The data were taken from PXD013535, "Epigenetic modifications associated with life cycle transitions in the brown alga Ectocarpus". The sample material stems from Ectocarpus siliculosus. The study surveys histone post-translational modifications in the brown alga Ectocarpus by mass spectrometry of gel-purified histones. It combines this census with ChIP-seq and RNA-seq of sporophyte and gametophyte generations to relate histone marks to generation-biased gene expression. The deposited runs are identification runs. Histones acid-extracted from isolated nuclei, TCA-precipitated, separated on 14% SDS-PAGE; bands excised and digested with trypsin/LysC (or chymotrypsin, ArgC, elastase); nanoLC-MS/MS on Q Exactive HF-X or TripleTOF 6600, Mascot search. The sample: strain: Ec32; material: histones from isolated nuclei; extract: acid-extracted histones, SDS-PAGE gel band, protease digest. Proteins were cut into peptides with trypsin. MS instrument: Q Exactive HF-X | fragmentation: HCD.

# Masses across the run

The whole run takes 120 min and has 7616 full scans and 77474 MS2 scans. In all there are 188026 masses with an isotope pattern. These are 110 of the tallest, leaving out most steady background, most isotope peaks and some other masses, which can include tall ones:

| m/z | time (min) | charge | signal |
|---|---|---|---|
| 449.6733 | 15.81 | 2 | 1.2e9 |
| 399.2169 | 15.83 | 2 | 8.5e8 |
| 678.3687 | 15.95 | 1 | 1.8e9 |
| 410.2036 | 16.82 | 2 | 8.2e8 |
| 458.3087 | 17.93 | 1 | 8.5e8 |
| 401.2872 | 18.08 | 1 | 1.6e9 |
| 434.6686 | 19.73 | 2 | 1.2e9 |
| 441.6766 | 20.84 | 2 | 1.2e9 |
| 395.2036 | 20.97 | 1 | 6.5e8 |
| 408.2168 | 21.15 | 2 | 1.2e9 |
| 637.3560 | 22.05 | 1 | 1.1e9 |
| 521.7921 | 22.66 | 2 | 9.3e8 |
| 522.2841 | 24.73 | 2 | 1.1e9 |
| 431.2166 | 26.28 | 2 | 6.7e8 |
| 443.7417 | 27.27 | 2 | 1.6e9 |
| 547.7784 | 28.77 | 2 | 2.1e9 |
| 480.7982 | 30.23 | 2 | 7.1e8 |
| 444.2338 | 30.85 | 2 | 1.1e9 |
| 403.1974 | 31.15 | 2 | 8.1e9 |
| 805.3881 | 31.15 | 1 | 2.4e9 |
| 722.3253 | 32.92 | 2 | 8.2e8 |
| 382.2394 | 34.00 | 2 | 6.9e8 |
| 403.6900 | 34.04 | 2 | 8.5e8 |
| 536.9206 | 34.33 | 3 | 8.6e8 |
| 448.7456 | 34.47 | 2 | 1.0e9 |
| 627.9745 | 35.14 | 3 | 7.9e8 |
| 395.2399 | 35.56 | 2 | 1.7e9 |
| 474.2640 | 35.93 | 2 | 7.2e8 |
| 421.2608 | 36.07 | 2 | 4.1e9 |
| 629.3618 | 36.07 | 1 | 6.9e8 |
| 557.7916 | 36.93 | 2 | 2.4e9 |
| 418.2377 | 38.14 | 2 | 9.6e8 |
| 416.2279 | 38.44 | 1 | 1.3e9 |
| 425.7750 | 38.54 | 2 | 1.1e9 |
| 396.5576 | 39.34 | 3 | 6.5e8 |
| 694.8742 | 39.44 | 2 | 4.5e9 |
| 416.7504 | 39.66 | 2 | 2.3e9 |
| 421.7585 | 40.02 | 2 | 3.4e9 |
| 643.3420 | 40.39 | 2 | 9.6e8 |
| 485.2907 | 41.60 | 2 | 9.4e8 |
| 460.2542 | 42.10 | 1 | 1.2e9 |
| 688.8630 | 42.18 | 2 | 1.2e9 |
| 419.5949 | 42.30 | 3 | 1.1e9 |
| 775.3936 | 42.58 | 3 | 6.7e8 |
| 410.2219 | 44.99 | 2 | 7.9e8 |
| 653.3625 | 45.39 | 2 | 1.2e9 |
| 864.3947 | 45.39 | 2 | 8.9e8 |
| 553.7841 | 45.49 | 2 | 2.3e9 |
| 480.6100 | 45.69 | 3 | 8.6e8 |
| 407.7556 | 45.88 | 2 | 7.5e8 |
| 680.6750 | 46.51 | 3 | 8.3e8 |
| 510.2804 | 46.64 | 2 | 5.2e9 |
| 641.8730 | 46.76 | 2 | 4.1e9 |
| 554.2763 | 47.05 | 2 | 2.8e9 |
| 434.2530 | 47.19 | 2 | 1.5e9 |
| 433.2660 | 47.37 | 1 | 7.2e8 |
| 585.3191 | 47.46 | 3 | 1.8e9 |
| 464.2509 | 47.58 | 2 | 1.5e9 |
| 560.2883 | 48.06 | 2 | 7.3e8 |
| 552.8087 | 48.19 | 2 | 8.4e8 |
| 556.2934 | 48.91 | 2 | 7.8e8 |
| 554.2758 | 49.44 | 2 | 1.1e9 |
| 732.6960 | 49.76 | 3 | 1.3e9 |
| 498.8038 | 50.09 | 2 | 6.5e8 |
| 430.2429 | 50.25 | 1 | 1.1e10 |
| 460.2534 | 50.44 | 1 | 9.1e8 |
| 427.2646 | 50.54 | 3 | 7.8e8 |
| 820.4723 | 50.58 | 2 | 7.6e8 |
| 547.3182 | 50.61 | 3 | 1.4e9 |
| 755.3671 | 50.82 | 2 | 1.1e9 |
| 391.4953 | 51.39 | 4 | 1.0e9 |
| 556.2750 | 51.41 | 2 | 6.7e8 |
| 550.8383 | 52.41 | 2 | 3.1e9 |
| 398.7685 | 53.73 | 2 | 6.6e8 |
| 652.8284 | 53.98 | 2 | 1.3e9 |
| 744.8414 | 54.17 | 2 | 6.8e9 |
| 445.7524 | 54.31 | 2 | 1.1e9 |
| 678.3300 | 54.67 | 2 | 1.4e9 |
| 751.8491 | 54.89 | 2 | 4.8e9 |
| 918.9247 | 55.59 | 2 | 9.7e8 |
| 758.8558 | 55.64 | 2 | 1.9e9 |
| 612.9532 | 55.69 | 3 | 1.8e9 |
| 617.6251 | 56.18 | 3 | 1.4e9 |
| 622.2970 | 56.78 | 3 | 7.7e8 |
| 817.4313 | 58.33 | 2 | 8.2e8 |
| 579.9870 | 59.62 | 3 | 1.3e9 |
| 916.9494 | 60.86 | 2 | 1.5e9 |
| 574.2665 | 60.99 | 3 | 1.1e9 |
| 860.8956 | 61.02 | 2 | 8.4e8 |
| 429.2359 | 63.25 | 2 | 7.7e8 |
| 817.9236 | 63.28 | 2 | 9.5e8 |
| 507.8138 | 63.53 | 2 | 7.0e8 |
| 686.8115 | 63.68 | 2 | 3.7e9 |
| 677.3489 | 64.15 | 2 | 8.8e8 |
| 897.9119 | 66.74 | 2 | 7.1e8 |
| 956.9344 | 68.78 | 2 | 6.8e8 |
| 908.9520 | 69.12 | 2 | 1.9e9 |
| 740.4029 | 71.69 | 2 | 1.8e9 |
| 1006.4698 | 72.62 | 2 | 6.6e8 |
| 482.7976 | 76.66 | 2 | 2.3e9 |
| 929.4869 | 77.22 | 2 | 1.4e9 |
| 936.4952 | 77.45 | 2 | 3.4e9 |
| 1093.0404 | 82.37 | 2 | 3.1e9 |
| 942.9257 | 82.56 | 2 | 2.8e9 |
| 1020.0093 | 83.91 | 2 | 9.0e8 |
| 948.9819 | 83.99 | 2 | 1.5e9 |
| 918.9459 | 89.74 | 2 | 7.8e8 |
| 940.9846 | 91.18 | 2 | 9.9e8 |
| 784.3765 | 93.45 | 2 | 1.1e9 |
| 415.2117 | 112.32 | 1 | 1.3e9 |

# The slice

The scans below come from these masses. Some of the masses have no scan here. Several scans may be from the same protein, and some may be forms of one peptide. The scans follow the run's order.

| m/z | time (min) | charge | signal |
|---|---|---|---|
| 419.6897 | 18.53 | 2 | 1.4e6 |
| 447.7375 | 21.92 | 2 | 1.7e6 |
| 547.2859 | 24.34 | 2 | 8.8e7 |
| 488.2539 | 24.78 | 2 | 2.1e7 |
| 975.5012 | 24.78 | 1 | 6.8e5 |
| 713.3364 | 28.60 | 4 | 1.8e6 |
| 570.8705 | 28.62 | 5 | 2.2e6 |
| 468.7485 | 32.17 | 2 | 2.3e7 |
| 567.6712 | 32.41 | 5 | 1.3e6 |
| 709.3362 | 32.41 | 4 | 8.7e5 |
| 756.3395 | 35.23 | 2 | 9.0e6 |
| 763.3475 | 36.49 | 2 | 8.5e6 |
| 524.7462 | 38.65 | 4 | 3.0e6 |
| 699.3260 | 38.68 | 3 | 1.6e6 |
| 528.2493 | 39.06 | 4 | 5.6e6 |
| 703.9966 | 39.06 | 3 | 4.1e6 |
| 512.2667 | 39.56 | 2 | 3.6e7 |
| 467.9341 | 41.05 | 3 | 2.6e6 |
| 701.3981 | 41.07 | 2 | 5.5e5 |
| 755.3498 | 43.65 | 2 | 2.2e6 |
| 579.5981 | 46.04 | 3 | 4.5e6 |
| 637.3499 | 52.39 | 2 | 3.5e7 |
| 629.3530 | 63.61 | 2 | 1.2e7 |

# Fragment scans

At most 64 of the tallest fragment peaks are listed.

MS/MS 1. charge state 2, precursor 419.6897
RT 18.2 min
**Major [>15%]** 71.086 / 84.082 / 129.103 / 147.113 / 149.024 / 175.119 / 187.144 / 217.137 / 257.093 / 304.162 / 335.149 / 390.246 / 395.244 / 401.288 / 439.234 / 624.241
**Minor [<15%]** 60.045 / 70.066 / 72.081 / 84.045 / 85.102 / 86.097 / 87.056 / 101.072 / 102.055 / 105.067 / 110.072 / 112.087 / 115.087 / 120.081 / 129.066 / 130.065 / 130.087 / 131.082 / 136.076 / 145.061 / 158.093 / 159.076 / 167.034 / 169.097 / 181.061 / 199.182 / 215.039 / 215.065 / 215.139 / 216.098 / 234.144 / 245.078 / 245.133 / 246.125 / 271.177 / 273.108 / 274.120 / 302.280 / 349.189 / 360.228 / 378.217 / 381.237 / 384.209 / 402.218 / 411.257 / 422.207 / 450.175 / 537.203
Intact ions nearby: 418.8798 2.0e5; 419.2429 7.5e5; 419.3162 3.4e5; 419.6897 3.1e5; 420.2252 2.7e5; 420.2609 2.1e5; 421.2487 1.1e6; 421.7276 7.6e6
Annotation: 60.045 = Imm-S; 86.097 = Imm-L/I; 112.087 = Imm-R-NH3; 158.093 = y1-NH3; 175.119 = y1; 187.144 = a2; 215.139 = b2; 335.149 = y2; 450.175 = y3; 537.203 = y4; 624.241 = y5
Proposed sequence: TISSDC[+57.0215]R, very strong, 98%

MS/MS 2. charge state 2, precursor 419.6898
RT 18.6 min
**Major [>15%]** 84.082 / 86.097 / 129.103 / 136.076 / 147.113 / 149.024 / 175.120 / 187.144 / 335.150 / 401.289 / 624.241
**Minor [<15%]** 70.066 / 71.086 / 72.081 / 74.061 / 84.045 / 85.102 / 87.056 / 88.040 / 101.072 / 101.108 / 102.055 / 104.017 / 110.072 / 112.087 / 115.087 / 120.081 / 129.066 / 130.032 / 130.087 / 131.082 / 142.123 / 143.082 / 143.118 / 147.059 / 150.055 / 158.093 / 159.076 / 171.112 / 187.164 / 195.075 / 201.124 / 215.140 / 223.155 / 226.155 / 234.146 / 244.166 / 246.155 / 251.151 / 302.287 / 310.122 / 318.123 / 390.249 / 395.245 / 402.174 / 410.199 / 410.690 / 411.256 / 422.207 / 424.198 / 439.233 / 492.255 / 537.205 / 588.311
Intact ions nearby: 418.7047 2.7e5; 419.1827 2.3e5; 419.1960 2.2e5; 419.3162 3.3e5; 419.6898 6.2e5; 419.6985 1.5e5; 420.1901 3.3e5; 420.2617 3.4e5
Same precursor as scan 1 and at about the same time. Recurring here: scan 1's b2, y1, y2, y4 and y5.
Annotation: 74.061 = a1; 86.097 = Imm-L/I; 88.040 = Imm-D; 112.087 = Imm-R-NH3; 158.093 = y1-NH3; 175.120 = y1; 187.144 = a2; 215.140 = b2; 318.123 = y2-NH3; 335.150 = y2; 537.205 = y4; 624.241 = y5
Proposed sequence: TISSDC[+57.0215]R, strong, 85%

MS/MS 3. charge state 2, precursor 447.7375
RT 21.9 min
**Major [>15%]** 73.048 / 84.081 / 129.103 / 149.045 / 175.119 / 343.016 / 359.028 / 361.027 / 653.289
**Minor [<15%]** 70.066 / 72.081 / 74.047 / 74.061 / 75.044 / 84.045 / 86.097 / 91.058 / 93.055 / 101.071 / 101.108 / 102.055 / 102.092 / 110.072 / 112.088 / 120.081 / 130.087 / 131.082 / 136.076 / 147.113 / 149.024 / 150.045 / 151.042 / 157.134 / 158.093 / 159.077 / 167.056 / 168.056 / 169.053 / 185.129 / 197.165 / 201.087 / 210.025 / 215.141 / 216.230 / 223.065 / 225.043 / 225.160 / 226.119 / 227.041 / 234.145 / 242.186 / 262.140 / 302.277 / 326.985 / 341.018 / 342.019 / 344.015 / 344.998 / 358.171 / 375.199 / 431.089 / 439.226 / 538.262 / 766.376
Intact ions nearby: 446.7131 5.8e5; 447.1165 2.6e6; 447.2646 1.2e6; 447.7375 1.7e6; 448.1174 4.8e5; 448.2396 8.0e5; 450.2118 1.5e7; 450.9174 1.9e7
Annotation: 84.045 = Imm-E-H2O; 84.081 = Imm-K-NH3; 86.097 = Imm-L/I; 101.108 = a1; 102.055 = Imm-E; 112.088 = Imm-R-NH3; 136.076 = Imm-Y; 158.093 = y1-NH3; 175.119 = y1; 225.160 = b2-NH3; 242.186 = b2; 358.171 = y3-NH3; 375.199 = y3; 439.226 = parent-NH3^2+; 538.262 = y4; 653.289 = y5; 766.376 = y6
Proposed sequence: KLDYAER, very strong, 98%

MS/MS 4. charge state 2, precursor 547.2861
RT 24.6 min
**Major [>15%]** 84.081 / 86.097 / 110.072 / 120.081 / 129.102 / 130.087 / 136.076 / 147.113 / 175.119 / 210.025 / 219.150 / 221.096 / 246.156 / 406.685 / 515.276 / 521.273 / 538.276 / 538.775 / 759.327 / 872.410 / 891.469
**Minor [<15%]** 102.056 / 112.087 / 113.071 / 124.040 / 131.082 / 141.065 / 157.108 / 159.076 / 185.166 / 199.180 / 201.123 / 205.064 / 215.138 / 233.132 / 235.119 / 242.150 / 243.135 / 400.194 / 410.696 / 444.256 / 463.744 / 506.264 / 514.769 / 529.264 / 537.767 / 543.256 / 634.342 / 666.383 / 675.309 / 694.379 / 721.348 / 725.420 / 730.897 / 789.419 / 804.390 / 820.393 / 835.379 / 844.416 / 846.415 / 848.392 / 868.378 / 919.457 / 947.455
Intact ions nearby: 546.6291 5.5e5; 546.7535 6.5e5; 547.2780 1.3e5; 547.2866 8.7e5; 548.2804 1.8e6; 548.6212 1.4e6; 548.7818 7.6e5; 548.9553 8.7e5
Annotation: 102.056 = Imm-E; 110.072 = Imm-H; 112.087 = Imm-R-NH3; 157.108 = y1-H2O; 175.119 = y1; 400.194 = b3; 410.696 = b6^2+; 538.276 = parent-H2O^2+; 538.775 = parent-NH3^2+; 694.379 = y5; 820.393 = b6; 919.457 = b7
Proposed sequence: RNEWPHVR, moderate, 75%

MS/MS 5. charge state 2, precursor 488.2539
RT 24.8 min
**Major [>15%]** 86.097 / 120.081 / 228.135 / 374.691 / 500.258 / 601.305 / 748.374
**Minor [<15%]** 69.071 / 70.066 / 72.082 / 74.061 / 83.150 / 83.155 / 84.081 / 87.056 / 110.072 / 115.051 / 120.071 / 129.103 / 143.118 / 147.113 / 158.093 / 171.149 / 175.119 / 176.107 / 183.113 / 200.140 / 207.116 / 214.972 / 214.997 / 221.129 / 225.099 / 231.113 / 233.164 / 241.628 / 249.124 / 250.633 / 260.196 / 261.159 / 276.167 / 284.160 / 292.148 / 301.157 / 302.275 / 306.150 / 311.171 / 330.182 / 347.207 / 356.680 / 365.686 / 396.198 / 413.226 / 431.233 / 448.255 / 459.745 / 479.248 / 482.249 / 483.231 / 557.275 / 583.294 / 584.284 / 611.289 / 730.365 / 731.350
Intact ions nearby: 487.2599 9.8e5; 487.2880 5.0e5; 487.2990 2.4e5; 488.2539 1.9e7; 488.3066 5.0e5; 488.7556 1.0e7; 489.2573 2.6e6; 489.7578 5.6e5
Annotation: 74.061 = Imm-T; 86.097 = Imm-L/I; 87.056 = a2; 110.072 = Imm-H; 115.051 = b2; 120.081 = Imm-F; 158.093 = y1-NH3; 175.119 = y1; 200.140 = a3; 221.129 = internal FT-CO; 225.099 = internal SH; 228.135 = b3; 231.113 = internal FT-H2O; 233.164 = internal IF-CO; 241.628 = y4-H2O^2+; 249.124 = internal FT; 250.633 = y4^2+; 261.159 = internal IF; 276.167 = y2; 292.148 = y5-H2O^2+; 301.157 = y5^2+; 365.686 = y6-H2O^2+; 374.691 = y6^2+; 396.198 = y3-NH3; 413.226 = y3; 431.233 = y7^2+; 459.745 = y8^2+; 479.248 = parent-H2O^2+; 482.249 = y4-H2O; 483.231 = y4-NH3; 500.258 = y4; 583.294 = y5-H2O; 584.284 = y5-NH3; 601.305 = y5; 730.365 = y6-H2O; 731.350 = y6-NH3; 748.374 = y6
Proposed sequence: GGIFTSHTR, very strong, 99%

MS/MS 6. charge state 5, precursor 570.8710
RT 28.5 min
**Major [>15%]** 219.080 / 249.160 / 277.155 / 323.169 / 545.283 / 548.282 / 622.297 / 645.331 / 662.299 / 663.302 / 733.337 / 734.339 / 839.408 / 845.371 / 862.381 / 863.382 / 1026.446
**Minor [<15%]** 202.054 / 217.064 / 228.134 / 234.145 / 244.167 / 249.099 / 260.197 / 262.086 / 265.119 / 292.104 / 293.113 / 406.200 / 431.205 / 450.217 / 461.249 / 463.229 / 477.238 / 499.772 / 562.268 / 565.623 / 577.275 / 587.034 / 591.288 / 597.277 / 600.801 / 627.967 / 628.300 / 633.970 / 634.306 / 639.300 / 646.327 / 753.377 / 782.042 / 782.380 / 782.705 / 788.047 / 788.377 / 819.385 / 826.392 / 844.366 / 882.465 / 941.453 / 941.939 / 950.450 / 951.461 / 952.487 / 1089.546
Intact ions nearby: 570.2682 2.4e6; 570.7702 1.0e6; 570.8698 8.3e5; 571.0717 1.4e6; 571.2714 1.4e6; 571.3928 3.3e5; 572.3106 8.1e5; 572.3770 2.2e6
Annotation: none
Proposed sequence: not identified

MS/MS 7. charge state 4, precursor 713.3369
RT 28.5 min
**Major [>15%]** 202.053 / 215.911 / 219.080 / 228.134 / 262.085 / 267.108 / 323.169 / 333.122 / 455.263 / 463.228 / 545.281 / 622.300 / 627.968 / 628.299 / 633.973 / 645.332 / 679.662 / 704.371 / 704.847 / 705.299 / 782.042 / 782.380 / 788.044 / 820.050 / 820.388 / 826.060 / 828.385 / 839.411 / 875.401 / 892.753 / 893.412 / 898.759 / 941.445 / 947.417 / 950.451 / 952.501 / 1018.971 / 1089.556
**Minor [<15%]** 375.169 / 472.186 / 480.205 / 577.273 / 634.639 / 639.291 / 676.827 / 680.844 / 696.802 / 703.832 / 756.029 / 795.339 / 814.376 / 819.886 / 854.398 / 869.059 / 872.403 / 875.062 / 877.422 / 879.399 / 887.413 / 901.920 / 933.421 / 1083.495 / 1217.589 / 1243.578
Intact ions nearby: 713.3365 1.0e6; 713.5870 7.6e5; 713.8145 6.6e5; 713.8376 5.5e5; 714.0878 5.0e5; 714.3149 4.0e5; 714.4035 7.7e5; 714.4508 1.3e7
Annotation: 219.080 = internal AM[+15.9949]; 228.134 = b3; 262.085 = internal M[+15.9949]N; 267.108 = internal EH; 323.169 = y6^2+; 333.122 = internal AM[+15.9949]N; 375.169 = b4; 463.228 = internal PVEH; 472.186 = b5-NH3; 545.281 = y10^2+; 628.299 = y6-NH3; 633.973 = y18^3+; 645.332 = y6; 676.827 = y12-H2O^2+; 679.662 = y19^3+; 782.380 = y7; 788.044 = y22^3+; 814.376 = b8; 819.886 = y16-NH3^2+; 826.060 = y23^3+; 828.385 = y16^2+; 839.411 = y8; 872.403 = b17-H2O^2+; 875.062 = y24^3+; 875.401 = y24^3+ 13C; 892.753 = b26^3+; 893.412 = y17-NH3^2+; 898.759 = y25^3+; 901.920 = y17^2+; 933.421 = b9-H2O; 941.445 = y18-H2O^2+; 950.451 = y18^2+; 952.501 = y9; 1018.971 = y19^2+; 1083.495 = y20^2+; 1089.556 = y10; 1217.589 = y11
Proposed sequence: GVAM[+15.9949]NPVEHPFGGGNH[+15.9949]QHIGHPSTANR, weak, 50%; GVAM[+15.9949]NPVEHP[+15.9949]FGGGNHQHIGHPSTANR, very weak, 15%
The site of the modification is ambiguous.

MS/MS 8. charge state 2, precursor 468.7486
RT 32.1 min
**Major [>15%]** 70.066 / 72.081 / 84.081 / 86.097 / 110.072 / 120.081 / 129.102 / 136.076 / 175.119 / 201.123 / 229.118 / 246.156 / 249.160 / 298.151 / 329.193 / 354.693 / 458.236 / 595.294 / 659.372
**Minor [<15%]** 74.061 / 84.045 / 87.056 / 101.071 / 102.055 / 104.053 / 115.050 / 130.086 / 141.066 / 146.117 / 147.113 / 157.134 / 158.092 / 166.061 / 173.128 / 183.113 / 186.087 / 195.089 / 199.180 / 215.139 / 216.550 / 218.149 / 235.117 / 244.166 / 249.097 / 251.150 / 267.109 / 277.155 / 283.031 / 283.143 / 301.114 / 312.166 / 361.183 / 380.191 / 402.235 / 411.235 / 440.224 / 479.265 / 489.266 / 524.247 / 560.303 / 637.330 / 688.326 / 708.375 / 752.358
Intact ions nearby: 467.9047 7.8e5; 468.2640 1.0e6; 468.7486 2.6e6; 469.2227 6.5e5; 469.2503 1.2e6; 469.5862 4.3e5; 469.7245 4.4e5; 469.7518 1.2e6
Annotation: 70.066 = Imm-P; 84.045 = Imm-E-H2O; 86.097 = Imm-L/I; 102.055 = Imm-E; 110.072 = Imm-H; 158.092 = y1-NH3; 175.119 = y1; 201.123 = a2; 229.118 = b2; 249.097 = internal HE-H2O; 251.150 = internal IH; 267.109 = internal HE; 298.151 = y5^2+; 312.166 = y3-NH3; 329.193 = y3; 354.693 = y6^2+; 380.191 = internal IHE; 411.235 = y7^2+; 440.224 = y4-H2O; 458.236 = y4; 479.265 = b4; 595.294 = y5; 708.375 = y6
Proposed sequence: DLIHEPGR, very strong, 99%
Looks chimeric with: YIVASPSAK (2+, m/z 468.26): 147.113 = y1; 218.149 = y2; 277.155 = b2; 402.235 = y4; 489.266 = y5; 560.303 = y6; 659.372 = y7

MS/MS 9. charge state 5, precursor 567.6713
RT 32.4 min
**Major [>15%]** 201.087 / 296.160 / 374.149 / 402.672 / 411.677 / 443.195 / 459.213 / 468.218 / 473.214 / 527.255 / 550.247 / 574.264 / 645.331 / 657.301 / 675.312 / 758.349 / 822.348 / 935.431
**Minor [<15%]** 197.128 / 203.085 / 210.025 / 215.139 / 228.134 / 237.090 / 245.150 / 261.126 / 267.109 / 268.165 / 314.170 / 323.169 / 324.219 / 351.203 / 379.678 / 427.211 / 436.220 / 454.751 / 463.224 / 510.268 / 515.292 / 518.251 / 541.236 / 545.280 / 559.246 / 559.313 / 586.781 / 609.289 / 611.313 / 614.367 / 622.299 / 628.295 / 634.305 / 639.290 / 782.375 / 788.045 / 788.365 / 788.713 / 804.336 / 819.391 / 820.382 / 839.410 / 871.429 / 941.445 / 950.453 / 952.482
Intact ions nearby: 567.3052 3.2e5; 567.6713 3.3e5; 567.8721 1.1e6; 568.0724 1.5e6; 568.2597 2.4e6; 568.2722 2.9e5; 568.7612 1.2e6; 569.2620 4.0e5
Annotation: 228.134 = b3; 323.169 = y6^2+; 545.280 = y10^2+; 645.331 = y6; 839.410 = y8
Proposed sequence: GVAM[+15.9949]NPVEHPFGGGNHQHIGHPSTANR, strong, 85%

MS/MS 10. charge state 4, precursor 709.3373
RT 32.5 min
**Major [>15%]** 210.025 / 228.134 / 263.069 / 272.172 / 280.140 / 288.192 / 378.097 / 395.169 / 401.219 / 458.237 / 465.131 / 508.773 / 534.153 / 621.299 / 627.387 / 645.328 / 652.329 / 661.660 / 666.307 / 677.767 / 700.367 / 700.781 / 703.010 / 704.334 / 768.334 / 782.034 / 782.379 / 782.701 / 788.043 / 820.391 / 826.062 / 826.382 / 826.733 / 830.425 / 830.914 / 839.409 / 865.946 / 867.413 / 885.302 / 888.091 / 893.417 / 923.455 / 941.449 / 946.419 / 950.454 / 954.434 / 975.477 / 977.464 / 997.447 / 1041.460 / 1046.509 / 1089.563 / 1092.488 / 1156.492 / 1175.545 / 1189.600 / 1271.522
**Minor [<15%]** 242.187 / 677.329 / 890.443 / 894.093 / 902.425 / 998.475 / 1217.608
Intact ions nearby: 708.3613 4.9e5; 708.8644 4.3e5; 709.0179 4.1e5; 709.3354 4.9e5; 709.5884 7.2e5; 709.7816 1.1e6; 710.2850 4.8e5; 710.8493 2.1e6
The same neutral mass as scan 9, in a different charge state and at about the same time. Shared peaks include scan 9's b3, y6 and y8.
Annotation: 228.134 = b3; 645.328 = y6; 782.379 = y7; 782.701 = y22^3+; 820.391 = y16^2+; 839.409 = y8; 893.417 = y25^3+; 998.475 = b19^2+; 1089.563 = y10; 1217.608 = y11
Proposed sequence: GVAM[+15.9949]NPVEHPFGGGNHQHIGHPSTANR, strong, 90%
Looks chimeric with: M[+15.9949]DDSSVM[+15.9949]YGEPR (2+, m/z 709.78): 263.069 = b2; 272.172 = y2; 378.097 = b3; 458.237 = y4; 621.299 = y5; 768.334 = y6; 954.434 = y8; 1041.460 = y9; 1156.492 = y10; 1271.522 = y11

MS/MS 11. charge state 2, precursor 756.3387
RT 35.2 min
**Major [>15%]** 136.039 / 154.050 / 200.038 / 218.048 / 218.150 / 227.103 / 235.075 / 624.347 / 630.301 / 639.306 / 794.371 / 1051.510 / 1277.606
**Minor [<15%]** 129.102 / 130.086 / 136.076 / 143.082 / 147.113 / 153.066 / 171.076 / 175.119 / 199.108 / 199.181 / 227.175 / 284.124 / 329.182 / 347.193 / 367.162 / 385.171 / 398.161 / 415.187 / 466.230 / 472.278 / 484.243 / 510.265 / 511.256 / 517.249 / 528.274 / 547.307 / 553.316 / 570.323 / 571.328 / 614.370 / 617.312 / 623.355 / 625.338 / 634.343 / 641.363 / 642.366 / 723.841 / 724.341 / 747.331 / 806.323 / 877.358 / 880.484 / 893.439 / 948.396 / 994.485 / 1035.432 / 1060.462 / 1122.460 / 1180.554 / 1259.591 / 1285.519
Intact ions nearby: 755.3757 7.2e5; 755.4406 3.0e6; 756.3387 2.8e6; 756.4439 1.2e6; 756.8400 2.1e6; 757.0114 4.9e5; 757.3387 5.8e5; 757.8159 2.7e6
Annotation: 129.102 = y1-H2O; 130.086 = y1-NH3; 147.113 = y1; 171.076 = b2-CH4SO; 199.108 = internal PE-CO; 218.150 = y2; 227.103 = internal PE; 235.075 = b2; 284.124 = internal PEG; 329.182 = y3-H2O; 347.193 = y3; 385.171 = internal PEGT; 484.243 = internal PEGTV; 517.249 = y10-H2O^2+; 547.307 = y5; 617.312 = y6-NH3; 630.301 = y12-H2O^2+; 634.343 = y6; 639.306 = y12^2+; 724.341 = parent-CH4SO^2+; 747.331 = parent-H2O^2+; 794.371 = y7; 893.439 = y8; 994.485 = y9; 1051.510 = y10; 1180.554 = y11; 1259.591 = y12-H2O; 1277.606 = y12
Proposed sequence: SM[+15.9949]PEGTVC[+57.0215]SSIEAK, very strong, 99%

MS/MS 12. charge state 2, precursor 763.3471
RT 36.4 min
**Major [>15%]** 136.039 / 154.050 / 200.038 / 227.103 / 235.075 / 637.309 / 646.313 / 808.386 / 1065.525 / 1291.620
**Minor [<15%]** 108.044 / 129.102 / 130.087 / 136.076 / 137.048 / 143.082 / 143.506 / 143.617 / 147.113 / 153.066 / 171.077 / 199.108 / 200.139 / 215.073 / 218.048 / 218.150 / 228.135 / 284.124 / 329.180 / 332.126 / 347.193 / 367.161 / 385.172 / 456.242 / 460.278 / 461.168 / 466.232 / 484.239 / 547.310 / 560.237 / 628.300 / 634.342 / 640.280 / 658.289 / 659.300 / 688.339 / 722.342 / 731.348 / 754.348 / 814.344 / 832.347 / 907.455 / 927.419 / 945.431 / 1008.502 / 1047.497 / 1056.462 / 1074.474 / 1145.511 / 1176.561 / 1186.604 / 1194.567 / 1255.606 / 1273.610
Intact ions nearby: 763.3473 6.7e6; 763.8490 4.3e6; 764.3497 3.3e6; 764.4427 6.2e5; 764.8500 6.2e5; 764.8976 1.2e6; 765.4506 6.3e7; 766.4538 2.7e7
Compared with scan 11, the neutral mass is about 14.02 Da heavier. The peaks in common include scan 11's b2, y1, y2, y3, y5 and y6. Shifted by that mass: that scan's y7 to 808.386, y8 to 907.455, y9 to 1008.502, y10 to 1065.525, y11 to 1194.567.
Annotation: 129.102 = y1-H2O; 130.087 = y1-NH3; 147.113 = y1; 171.077 = b2-CH4SO; 199.108 = internal PE-CO; 200.139 = y2-H2O; 218.150 = y2; 227.103 = internal PE; 235.075 = b2; 284.124 = internal PEG; 329.180 = y3-H2O; 332.126 = b3; 347.193 = y3; 385.172 = internal PEGT; 460.278 = y4; 461.168 = b4; 484.239 = internal PEGTV; 547.310 = y5; 634.342 = y6; 637.309 = y12-H2O^2+; 646.313 = y12^2+; 658.289 = internal PEGTVC[+71.0371]; 731.348 = parent-CH4SO^2+; 754.348 = parent-H2O^2+; 808.386 = y7; 907.455 = y8; 1008.502 = y9; 1065.525 = y10; 1176.561 = y11-H2O; 1194.567 = y11; 1273.610 = y12-H2O; 1291.620 = y12
Proposed sequence: SM[+15.9949]PEGTVC[+71.0371]SSIEAK, strong, 90%

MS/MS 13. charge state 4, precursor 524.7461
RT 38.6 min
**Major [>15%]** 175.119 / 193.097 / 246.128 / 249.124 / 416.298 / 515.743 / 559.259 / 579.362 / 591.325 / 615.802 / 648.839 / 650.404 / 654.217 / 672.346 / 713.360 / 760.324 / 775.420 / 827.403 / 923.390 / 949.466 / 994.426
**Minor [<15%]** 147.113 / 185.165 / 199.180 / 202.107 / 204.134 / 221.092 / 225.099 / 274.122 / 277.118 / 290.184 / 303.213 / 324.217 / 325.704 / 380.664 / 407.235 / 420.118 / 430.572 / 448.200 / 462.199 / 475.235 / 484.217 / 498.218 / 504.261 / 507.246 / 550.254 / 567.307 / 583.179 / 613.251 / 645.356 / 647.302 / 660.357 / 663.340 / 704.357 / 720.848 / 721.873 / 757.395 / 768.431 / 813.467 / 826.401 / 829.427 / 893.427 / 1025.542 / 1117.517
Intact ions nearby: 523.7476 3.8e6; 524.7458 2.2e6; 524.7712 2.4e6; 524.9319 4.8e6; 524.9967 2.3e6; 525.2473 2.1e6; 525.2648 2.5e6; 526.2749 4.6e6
Annotation: 147.113 = y1; 420.118 = b4; 515.743 = y9^2+; 550.254 = y10-H2O^2+; 559.259 = y10^2+; 583.179 = b5; 615.802 = y11^2+; 654.217 = b6; 663.340 = y12-H2O^2+; 672.346 = y12^2+; 713.360 = y13-NH3^2+; 721.873 = y13^2+; 757.395 = y14^2+; 893.427 = y8; 923.390 = b17-NH3^2+; 1117.517 = y10
Proposed sequence: C[+57.0215]SGDYAVLISHDEEKGTSK, very strong, 99%

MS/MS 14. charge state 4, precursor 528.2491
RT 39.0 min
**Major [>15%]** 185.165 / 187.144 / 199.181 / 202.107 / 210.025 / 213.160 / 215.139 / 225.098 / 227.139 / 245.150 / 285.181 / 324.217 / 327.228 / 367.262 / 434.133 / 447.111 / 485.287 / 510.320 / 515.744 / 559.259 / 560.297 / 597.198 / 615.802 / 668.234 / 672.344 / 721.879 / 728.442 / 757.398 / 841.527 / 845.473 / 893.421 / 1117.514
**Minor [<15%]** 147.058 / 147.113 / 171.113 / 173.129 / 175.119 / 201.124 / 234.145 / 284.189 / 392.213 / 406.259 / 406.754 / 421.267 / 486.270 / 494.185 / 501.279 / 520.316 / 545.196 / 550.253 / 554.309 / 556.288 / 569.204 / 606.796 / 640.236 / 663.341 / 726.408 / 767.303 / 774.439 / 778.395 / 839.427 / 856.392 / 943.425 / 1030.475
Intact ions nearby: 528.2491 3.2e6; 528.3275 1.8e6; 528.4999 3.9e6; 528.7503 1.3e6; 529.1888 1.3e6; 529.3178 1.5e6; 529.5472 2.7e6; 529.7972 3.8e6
Relative to scan 13, this peptide measures about 14.01 Da heavier. The peaks in common include that scan's y8, y9^2+, y10, y10^2+, y11^2+, y12^2+, y13^2+ and y14^2+. Moved by the same mass: scan 13's b4 to 434.133, b5 to 597.198, b6 to 668.234.
Annotation: 147.058 = a1; 147.113 = y1; 234.145 = y2; 392.213 = y4; 434.133 = b4; 515.744 = y9^2+; 550.253 = y10-H2O^2+; 559.259 = y10^2+; 569.204 = a5; 597.198 = b5; 606.796 = y11-H2O^2+; 615.802 = y11^2+; 640.236 = a6; 663.341 = y12-H2O^2+; 668.234 = b6; 672.344 = y12^2+; 721.879 = y13^2+; 757.398 = y14^2+; 767.303 = b7; 778.395 = y7; 893.421 = y8; 1030.475 = y9; 1117.514 = y10
Proposed sequence: C[+71.0371]SGDYAVLISHDEEKGTSK, moderate, 70%

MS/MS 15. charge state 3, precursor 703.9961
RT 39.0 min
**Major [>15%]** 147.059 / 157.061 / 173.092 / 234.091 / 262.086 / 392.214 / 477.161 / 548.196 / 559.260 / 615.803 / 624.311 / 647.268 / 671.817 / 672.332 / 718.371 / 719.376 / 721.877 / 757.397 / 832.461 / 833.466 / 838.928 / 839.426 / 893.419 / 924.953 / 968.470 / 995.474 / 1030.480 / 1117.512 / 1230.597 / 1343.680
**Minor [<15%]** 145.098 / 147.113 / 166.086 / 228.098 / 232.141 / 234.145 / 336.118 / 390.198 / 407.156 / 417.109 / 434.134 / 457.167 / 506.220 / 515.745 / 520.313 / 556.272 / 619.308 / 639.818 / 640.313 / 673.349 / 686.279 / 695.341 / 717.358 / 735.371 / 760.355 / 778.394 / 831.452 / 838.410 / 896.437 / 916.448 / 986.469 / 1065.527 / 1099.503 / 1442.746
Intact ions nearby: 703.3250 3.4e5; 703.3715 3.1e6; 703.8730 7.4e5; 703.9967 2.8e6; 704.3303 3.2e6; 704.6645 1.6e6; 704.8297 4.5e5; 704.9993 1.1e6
Compared with scan 13, the neutral mass is about 14.01 Da heavier. Recurring here: that scan's y1, y8, y9^2+, y10, y10^2+, y11^2+, y13^2+ and y14^2+. Shifted by that mass: that scan's b4 to 434.134.
Annotation: 147.059 = a1; 147.113 = y1; 234.091 = a2; 234.145 = y2; 262.086 = b2; 336.118 = internal GDY; 392.214 = y4; 407.156 = internal GDYA; 434.134 = b4; 515.745 = y9^2+; 520.313 = y5; 559.260 = y10^2+; 615.803 = y11^2+; 721.877 = y13^2+; 757.397 = y14^2+; 778.394 = y7; 838.928 = y15^2+; 839.426 = y15^2+ 13C; 893.419 = y8; 896.437 = y16^2+; 916.448 = y17-NH3^2+; 924.953 = y17^2+; 968.470 = y18^2+; 1030.480 = y9; 1099.503 = y10-H2O; 1117.512 = y10; 1230.597 = y11; 1343.680 = y12; 1442.746 = y13
Proposed sequence: C[+71.0371]SGDYAVLISHDEEKGTSK, strong, 90%

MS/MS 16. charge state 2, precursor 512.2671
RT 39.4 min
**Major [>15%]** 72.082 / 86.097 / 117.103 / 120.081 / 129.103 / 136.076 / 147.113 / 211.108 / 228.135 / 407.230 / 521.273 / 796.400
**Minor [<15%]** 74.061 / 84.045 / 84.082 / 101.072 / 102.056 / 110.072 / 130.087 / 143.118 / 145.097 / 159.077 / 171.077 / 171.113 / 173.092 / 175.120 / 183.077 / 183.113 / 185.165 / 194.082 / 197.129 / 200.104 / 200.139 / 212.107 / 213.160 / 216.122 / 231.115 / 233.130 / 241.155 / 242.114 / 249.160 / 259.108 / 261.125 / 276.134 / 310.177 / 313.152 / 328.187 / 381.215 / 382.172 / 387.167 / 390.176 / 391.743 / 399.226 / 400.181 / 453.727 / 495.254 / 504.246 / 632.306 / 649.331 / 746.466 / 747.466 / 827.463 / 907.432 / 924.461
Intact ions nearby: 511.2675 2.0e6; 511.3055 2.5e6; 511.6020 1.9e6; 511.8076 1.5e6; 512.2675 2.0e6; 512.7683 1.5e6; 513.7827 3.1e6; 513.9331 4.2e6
Annotation: 72.082 = Imm-V; 84.045 = Imm-Q-NH3; 84.082 = Imm-K-NH3; 101.072 = Imm-Q; 120.081 = Imm-F; 129.103 = y1-H2O; 130.087 = y1-NH3; 136.076 = Imm-Y; 147.113 = y1; 200.139 = a2; 211.108 = b2-NH3; 228.135 = b2; 233.130 = internal PY-CO; 261.125 = internal PY; 276.134 = internal QF; 310.177 = y2; 390.176 = internal FQN; 407.230 = y3; 504.246 = y4-NH3; 521.273 = y4; 632.306 = y5-NH3; 649.331 = y5; 796.400 = y6; 907.432 = y7-NH3; 924.461 = y7
Proposed sequence: VQFQNPYK, very strong, 99%

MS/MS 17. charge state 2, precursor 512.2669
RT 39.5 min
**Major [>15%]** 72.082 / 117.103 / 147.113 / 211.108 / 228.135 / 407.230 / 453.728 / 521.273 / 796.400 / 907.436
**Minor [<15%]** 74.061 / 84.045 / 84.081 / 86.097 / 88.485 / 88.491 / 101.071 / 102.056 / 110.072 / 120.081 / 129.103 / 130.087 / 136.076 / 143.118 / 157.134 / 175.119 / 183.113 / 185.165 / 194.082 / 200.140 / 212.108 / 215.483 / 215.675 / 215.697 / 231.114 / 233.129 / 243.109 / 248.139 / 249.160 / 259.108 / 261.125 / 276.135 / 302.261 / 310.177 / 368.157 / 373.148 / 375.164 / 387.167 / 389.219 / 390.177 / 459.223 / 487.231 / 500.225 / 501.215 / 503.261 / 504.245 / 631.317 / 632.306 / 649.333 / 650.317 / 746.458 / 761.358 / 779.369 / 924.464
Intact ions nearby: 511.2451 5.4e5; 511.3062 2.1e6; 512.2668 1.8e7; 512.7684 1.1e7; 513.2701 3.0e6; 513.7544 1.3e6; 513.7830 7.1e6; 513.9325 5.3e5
The same precursor as scan 16 and at about the same time. Shared peaks include scan 16's b2, y1, y2, y3, y4, y5, y6 and y7.
Annotation: 72.082 = Imm-V; 84.045 = Imm-Q-NH3; 84.081 = Imm-K-NH3; 101.071 = Imm-Q; 120.081 = Imm-F; 129.103 = y1-H2O; 130.087 = y1-NH3; 136.076 = Imm-Y; 147.113 = y1; 200.140 = a2; 211.108 = b2-NH3; 228.135 = b2; 233.129 = internal PY-CO; 243.109 = internal QN; 248.139 = internal QF-CO; 261.125 = internal PY; 276.135 = internal QF; 310.177 = y2; 375.164 = internal NPY; 389.219 = y3-H2O; 390.177 = internal FQN; 407.230 = y3; 487.231 = internal FQNP; 503.261 = b4; 504.245 = y4-NH3; 521.273 = y4; 632.306 = y5-NH3; 649.333 = y5; 779.369 = y6-NH3; 796.400 = y6; 907.436 = y7-NH3; 924.464 = y7
Proposed sequence: VQFQNPYK, very strong, 99%

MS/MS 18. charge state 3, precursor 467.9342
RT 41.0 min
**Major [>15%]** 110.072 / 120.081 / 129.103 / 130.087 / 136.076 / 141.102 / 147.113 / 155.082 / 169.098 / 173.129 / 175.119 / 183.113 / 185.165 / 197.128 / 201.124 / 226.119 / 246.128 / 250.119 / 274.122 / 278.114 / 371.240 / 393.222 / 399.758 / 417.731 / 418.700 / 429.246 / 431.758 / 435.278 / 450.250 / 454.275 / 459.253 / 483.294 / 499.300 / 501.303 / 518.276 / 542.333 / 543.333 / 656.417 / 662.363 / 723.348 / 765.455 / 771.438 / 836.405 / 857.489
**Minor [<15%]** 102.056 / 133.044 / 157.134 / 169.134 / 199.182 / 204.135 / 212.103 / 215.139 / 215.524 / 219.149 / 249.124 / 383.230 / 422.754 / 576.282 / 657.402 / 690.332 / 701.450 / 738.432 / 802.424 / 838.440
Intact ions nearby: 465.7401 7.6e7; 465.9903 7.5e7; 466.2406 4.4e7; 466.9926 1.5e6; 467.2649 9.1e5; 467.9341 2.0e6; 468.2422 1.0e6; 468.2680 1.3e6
Annotation: 175.119 = y1; 183.113 = b2-NH3; 371.240 = y3; 383.230 = b4-NH3; 454.275 = y4-CH4SO; 483.294 = b5-H2O; 501.303 = b5; 518.276 = y4; 771.438 = b8; 802.424 = y7
Proposed sequence: KASLTVGNIM[+15.9949]PVR, very strong, 99%

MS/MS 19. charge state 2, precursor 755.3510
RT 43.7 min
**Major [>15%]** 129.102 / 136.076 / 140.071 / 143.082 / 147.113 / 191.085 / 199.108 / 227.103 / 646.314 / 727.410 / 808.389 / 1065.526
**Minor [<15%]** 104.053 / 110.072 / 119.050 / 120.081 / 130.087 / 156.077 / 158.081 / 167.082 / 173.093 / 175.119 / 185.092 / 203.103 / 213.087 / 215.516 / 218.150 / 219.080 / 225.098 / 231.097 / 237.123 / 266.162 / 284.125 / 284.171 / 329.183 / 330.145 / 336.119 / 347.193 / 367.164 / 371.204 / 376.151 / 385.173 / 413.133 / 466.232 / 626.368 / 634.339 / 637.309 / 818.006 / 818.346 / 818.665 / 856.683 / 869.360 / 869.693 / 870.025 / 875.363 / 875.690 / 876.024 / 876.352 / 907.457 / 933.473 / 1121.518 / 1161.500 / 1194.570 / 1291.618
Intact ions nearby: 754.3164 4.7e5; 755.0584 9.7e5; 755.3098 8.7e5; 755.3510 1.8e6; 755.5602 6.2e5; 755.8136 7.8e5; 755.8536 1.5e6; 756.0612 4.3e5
Against scan 12, this peptide measures about 15.99 Da lighter. Shared peaks include scan 12's y3, y6, y7, y8, y10, y11, y12 and y12^2+. Shifted by that mass: that scan's b2 to 219.080.
Annotation: 104.053 = Imm-M; 129.102 = y1-H2O; 130.087 = y1-NH3; 147.113 = y1; 191.085 = a2; 218.150 = y2; 219.080 = b2; 284.125 = internal PEG; 329.183 = y3-H2O; 347.193 = y3; 385.173 = internal PEGT; 634.339 = y6; 637.309 = y12-H2O^2+; 646.314 = y12^2+; 808.389 = y7; 876.352 = b8; 907.457 = y8; 1065.526 = y10; 1194.570 = y11; 1291.618 = y12
Proposed sequence: SMPEGTVC[+71.0371]SSIEAK, strong, 90%

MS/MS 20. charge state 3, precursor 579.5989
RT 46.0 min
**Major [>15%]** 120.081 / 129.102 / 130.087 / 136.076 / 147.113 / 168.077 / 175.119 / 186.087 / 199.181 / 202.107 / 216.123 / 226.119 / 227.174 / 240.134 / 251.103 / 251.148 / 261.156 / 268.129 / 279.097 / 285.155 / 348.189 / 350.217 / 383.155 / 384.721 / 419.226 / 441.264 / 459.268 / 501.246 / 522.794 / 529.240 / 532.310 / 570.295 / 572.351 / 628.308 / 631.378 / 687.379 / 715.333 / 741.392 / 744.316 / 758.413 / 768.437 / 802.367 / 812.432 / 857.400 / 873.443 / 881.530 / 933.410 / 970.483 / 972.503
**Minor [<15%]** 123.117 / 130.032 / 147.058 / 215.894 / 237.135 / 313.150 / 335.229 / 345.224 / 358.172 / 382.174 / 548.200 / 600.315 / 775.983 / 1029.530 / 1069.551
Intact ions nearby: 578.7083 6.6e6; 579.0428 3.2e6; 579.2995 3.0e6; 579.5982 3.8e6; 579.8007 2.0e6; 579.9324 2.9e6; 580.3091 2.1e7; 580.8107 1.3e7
Annotation: 129.102 = y1-H2O; 130.087 = y1-NH3; 136.076 = Imm-Y; 147.058 = a1; 147.113 = y1; 744.316 = y6; 857.400 = y7; 970.483 = y8; 1069.551 = y9
Proposed sequence: C[+71.0371]SGDYAVLISHDEEK, very weak, 35%

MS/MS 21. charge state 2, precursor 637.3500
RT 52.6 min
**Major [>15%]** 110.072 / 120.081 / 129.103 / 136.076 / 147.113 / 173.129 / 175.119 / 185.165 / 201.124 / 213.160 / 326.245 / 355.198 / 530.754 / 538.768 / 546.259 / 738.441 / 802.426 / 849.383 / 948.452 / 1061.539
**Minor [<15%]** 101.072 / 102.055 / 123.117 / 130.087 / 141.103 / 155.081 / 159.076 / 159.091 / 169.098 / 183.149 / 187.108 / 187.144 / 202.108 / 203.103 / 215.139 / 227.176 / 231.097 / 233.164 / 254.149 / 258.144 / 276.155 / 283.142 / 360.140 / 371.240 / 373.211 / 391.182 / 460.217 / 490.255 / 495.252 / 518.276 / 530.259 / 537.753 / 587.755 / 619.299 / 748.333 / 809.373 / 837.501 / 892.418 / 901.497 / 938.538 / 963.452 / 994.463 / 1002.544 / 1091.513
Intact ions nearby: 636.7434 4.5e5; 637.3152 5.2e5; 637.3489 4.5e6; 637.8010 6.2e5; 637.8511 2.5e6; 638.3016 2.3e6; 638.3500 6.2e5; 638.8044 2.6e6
Against scan 18, the neutral mass is about 128.10 Da lighter. The peaks in common include scan 18's y1, y3, y4 and y7. Shifted by that mass: that scan's b5 to 373.211 (b4 here).
Annotation: 159.076 = b2; 175.119 = y1; 254.149 = b3-H2O; 355.198 = b4-H2O; 371.240 = y3; 373.211 = b4; 518.276 = y4; 802.426 = y7; 837.501 = y8-CH4SO; 901.497 = y8; 938.538 = y9-CH4SO; 1002.544 = y9
Proposed sequence: ASLTVGNIM[+15.9949]PVR, strong, 90%

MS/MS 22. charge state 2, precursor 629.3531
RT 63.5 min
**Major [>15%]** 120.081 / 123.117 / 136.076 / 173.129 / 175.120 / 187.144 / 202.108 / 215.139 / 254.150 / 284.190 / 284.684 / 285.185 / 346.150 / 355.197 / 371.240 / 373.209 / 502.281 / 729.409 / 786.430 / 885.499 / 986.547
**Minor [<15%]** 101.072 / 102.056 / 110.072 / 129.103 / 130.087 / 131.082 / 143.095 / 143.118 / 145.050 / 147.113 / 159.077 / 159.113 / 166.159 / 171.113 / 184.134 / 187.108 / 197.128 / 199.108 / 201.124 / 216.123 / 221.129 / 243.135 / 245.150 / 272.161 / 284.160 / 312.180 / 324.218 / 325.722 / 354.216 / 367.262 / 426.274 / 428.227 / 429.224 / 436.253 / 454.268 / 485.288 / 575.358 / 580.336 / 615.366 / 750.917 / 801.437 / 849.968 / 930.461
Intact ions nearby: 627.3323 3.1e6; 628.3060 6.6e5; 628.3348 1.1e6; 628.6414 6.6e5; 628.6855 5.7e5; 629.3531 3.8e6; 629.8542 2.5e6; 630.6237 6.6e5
Compared with scan 21, the neutral mass is about 15.99 Da lighter. The peaks in common include scan 21's b2, b4, y1 and y3. Shifted by that mass: scan 21's y4 to 502.281, y7 to 786.430, y8 to 885.499, y9 to 986.547.
Annotation: 131.082 = a2; 159.077 = b2; 173.129 = internal SL-CO; 175.120 = y1; 187.144 = internal LT-CO; 197.128 = internal PV; 201.124 = internal SL; 215.139 = internal LT; 254.150 = b3-H2O; 272.161 = b3; 354.216 = y3-NH3; 355.197 = b4-H2O; 371.240 = y3; 373.209 = b4; 454.268 = b5-H2O; 502.281 = y4; 615.366 = y5; 729.409 = y6; 786.430 = y7; 885.499 = y8; 986.547 = y9
Proposed sequence: ASLTVGNIMPVR, very strong, 99%

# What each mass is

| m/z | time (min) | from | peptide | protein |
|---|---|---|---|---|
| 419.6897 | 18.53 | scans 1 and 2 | TISSDC[+57.0215]R | Uncharacterized protein (D7G8U3) |
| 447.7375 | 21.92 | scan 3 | KLDYAER | Uncharacterized protein (D7G8U3) |
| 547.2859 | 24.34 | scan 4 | RNEWPHVR (uncertain) | Uncharacterized protein (D7G8U3), if the peptide is right |
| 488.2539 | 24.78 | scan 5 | GGIFTSHTR | Uncharacterized protein (D7G8U3) |
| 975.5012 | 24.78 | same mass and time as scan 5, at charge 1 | GGIFTSHTR | Uncharacterized protein (D7G8U3) |
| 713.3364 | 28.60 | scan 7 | GVAM[+15.9949]NPVEHPFGGGNH[+15.9949]QHIGHPSTANR (uncertain) | Uncharacterized protein (D7G8U3), if the peptide is right |
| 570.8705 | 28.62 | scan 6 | no label | - |
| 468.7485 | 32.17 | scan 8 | DLIHEPGR | Uncharacterized protein (D7G8U3) |
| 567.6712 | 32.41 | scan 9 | GVAM[+15.9949]NPVEHPFGGGNHQHIGHPSTANR | Uncharacterized protein (D7G8U3) |
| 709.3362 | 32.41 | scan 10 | GVAM[+15.9949]NPVEHPFGGGNHQHIGHPSTANR | Uncharacterized protein (D7G8U3) |
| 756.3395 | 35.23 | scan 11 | SM[+15.9949]PEGTVC[+57.0215]SSIEAK | Uncharacterized protein (D7G8U3) |
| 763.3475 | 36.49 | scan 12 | SM[+15.9949]PEGTVC[+71.0371]SSIEAK | Uncharacterized protein (D7G8U3) |
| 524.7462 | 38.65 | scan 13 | C[+57.0215]SGDYAVLISHDEEKGTSK | Uncharacterized protein (D7G8U3) |
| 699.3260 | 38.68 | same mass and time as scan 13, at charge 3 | C[+57.0215]SGDYAVLISHDEEKGTSK | Uncharacterized protein (D7G8U3) |
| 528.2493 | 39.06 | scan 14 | C[+71.0371]SGDYAVLISHDEEKGTSK (uncertain) | Uncharacterized protein (D7G8U3), if the peptide is right |
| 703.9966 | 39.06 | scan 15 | C[+71.0371]SGDYAVLISHDEEKGTSK | Uncharacterized protein (D7G8U3) |
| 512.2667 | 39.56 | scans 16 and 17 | VQFQNPYK | Uncharacterized protein (D7G8U3) |
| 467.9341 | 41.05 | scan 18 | KASLTVGNIM[+15.9949]PVR | Uncharacterized protein (D7G8U3) |
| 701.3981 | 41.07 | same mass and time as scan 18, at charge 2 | KASLTVGNIM[+15.9949]PVR | Uncharacterized protein (D7G8U3) |
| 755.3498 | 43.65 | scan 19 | SMPEGTVC[+71.0371]SSIEAK | Uncharacterized protein (D7G8U3) |
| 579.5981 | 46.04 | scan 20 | C[+71.0371]SGDYAVLISHDEEK (only a guess) | Uncharacterized protein (D7G8U3), if the peptide is right |
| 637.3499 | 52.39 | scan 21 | ASLTVGNIM[+15.9949]PVR | Uncharacterized protein (D7G8U3) |
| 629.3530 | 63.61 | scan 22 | ASLTVGNIMPVR | Uncharacterized protein (D7G8U3) |

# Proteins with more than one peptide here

- Scans 1, 2, 3, 5, 8, 9, 10, 11, 12, 13, 15, 16, 17, 18, 19, 21 and 22: 10 peptides of Uncharacterized protein (Esi_0092_0010, D7G8U3). These scans cover residues 13-21, 31-37, 47-54, 61-68, 93-119, 129-147, 157-163 and 201-227 of its 254 residues. Scans 4, 7, 14 and 20 may belong here too.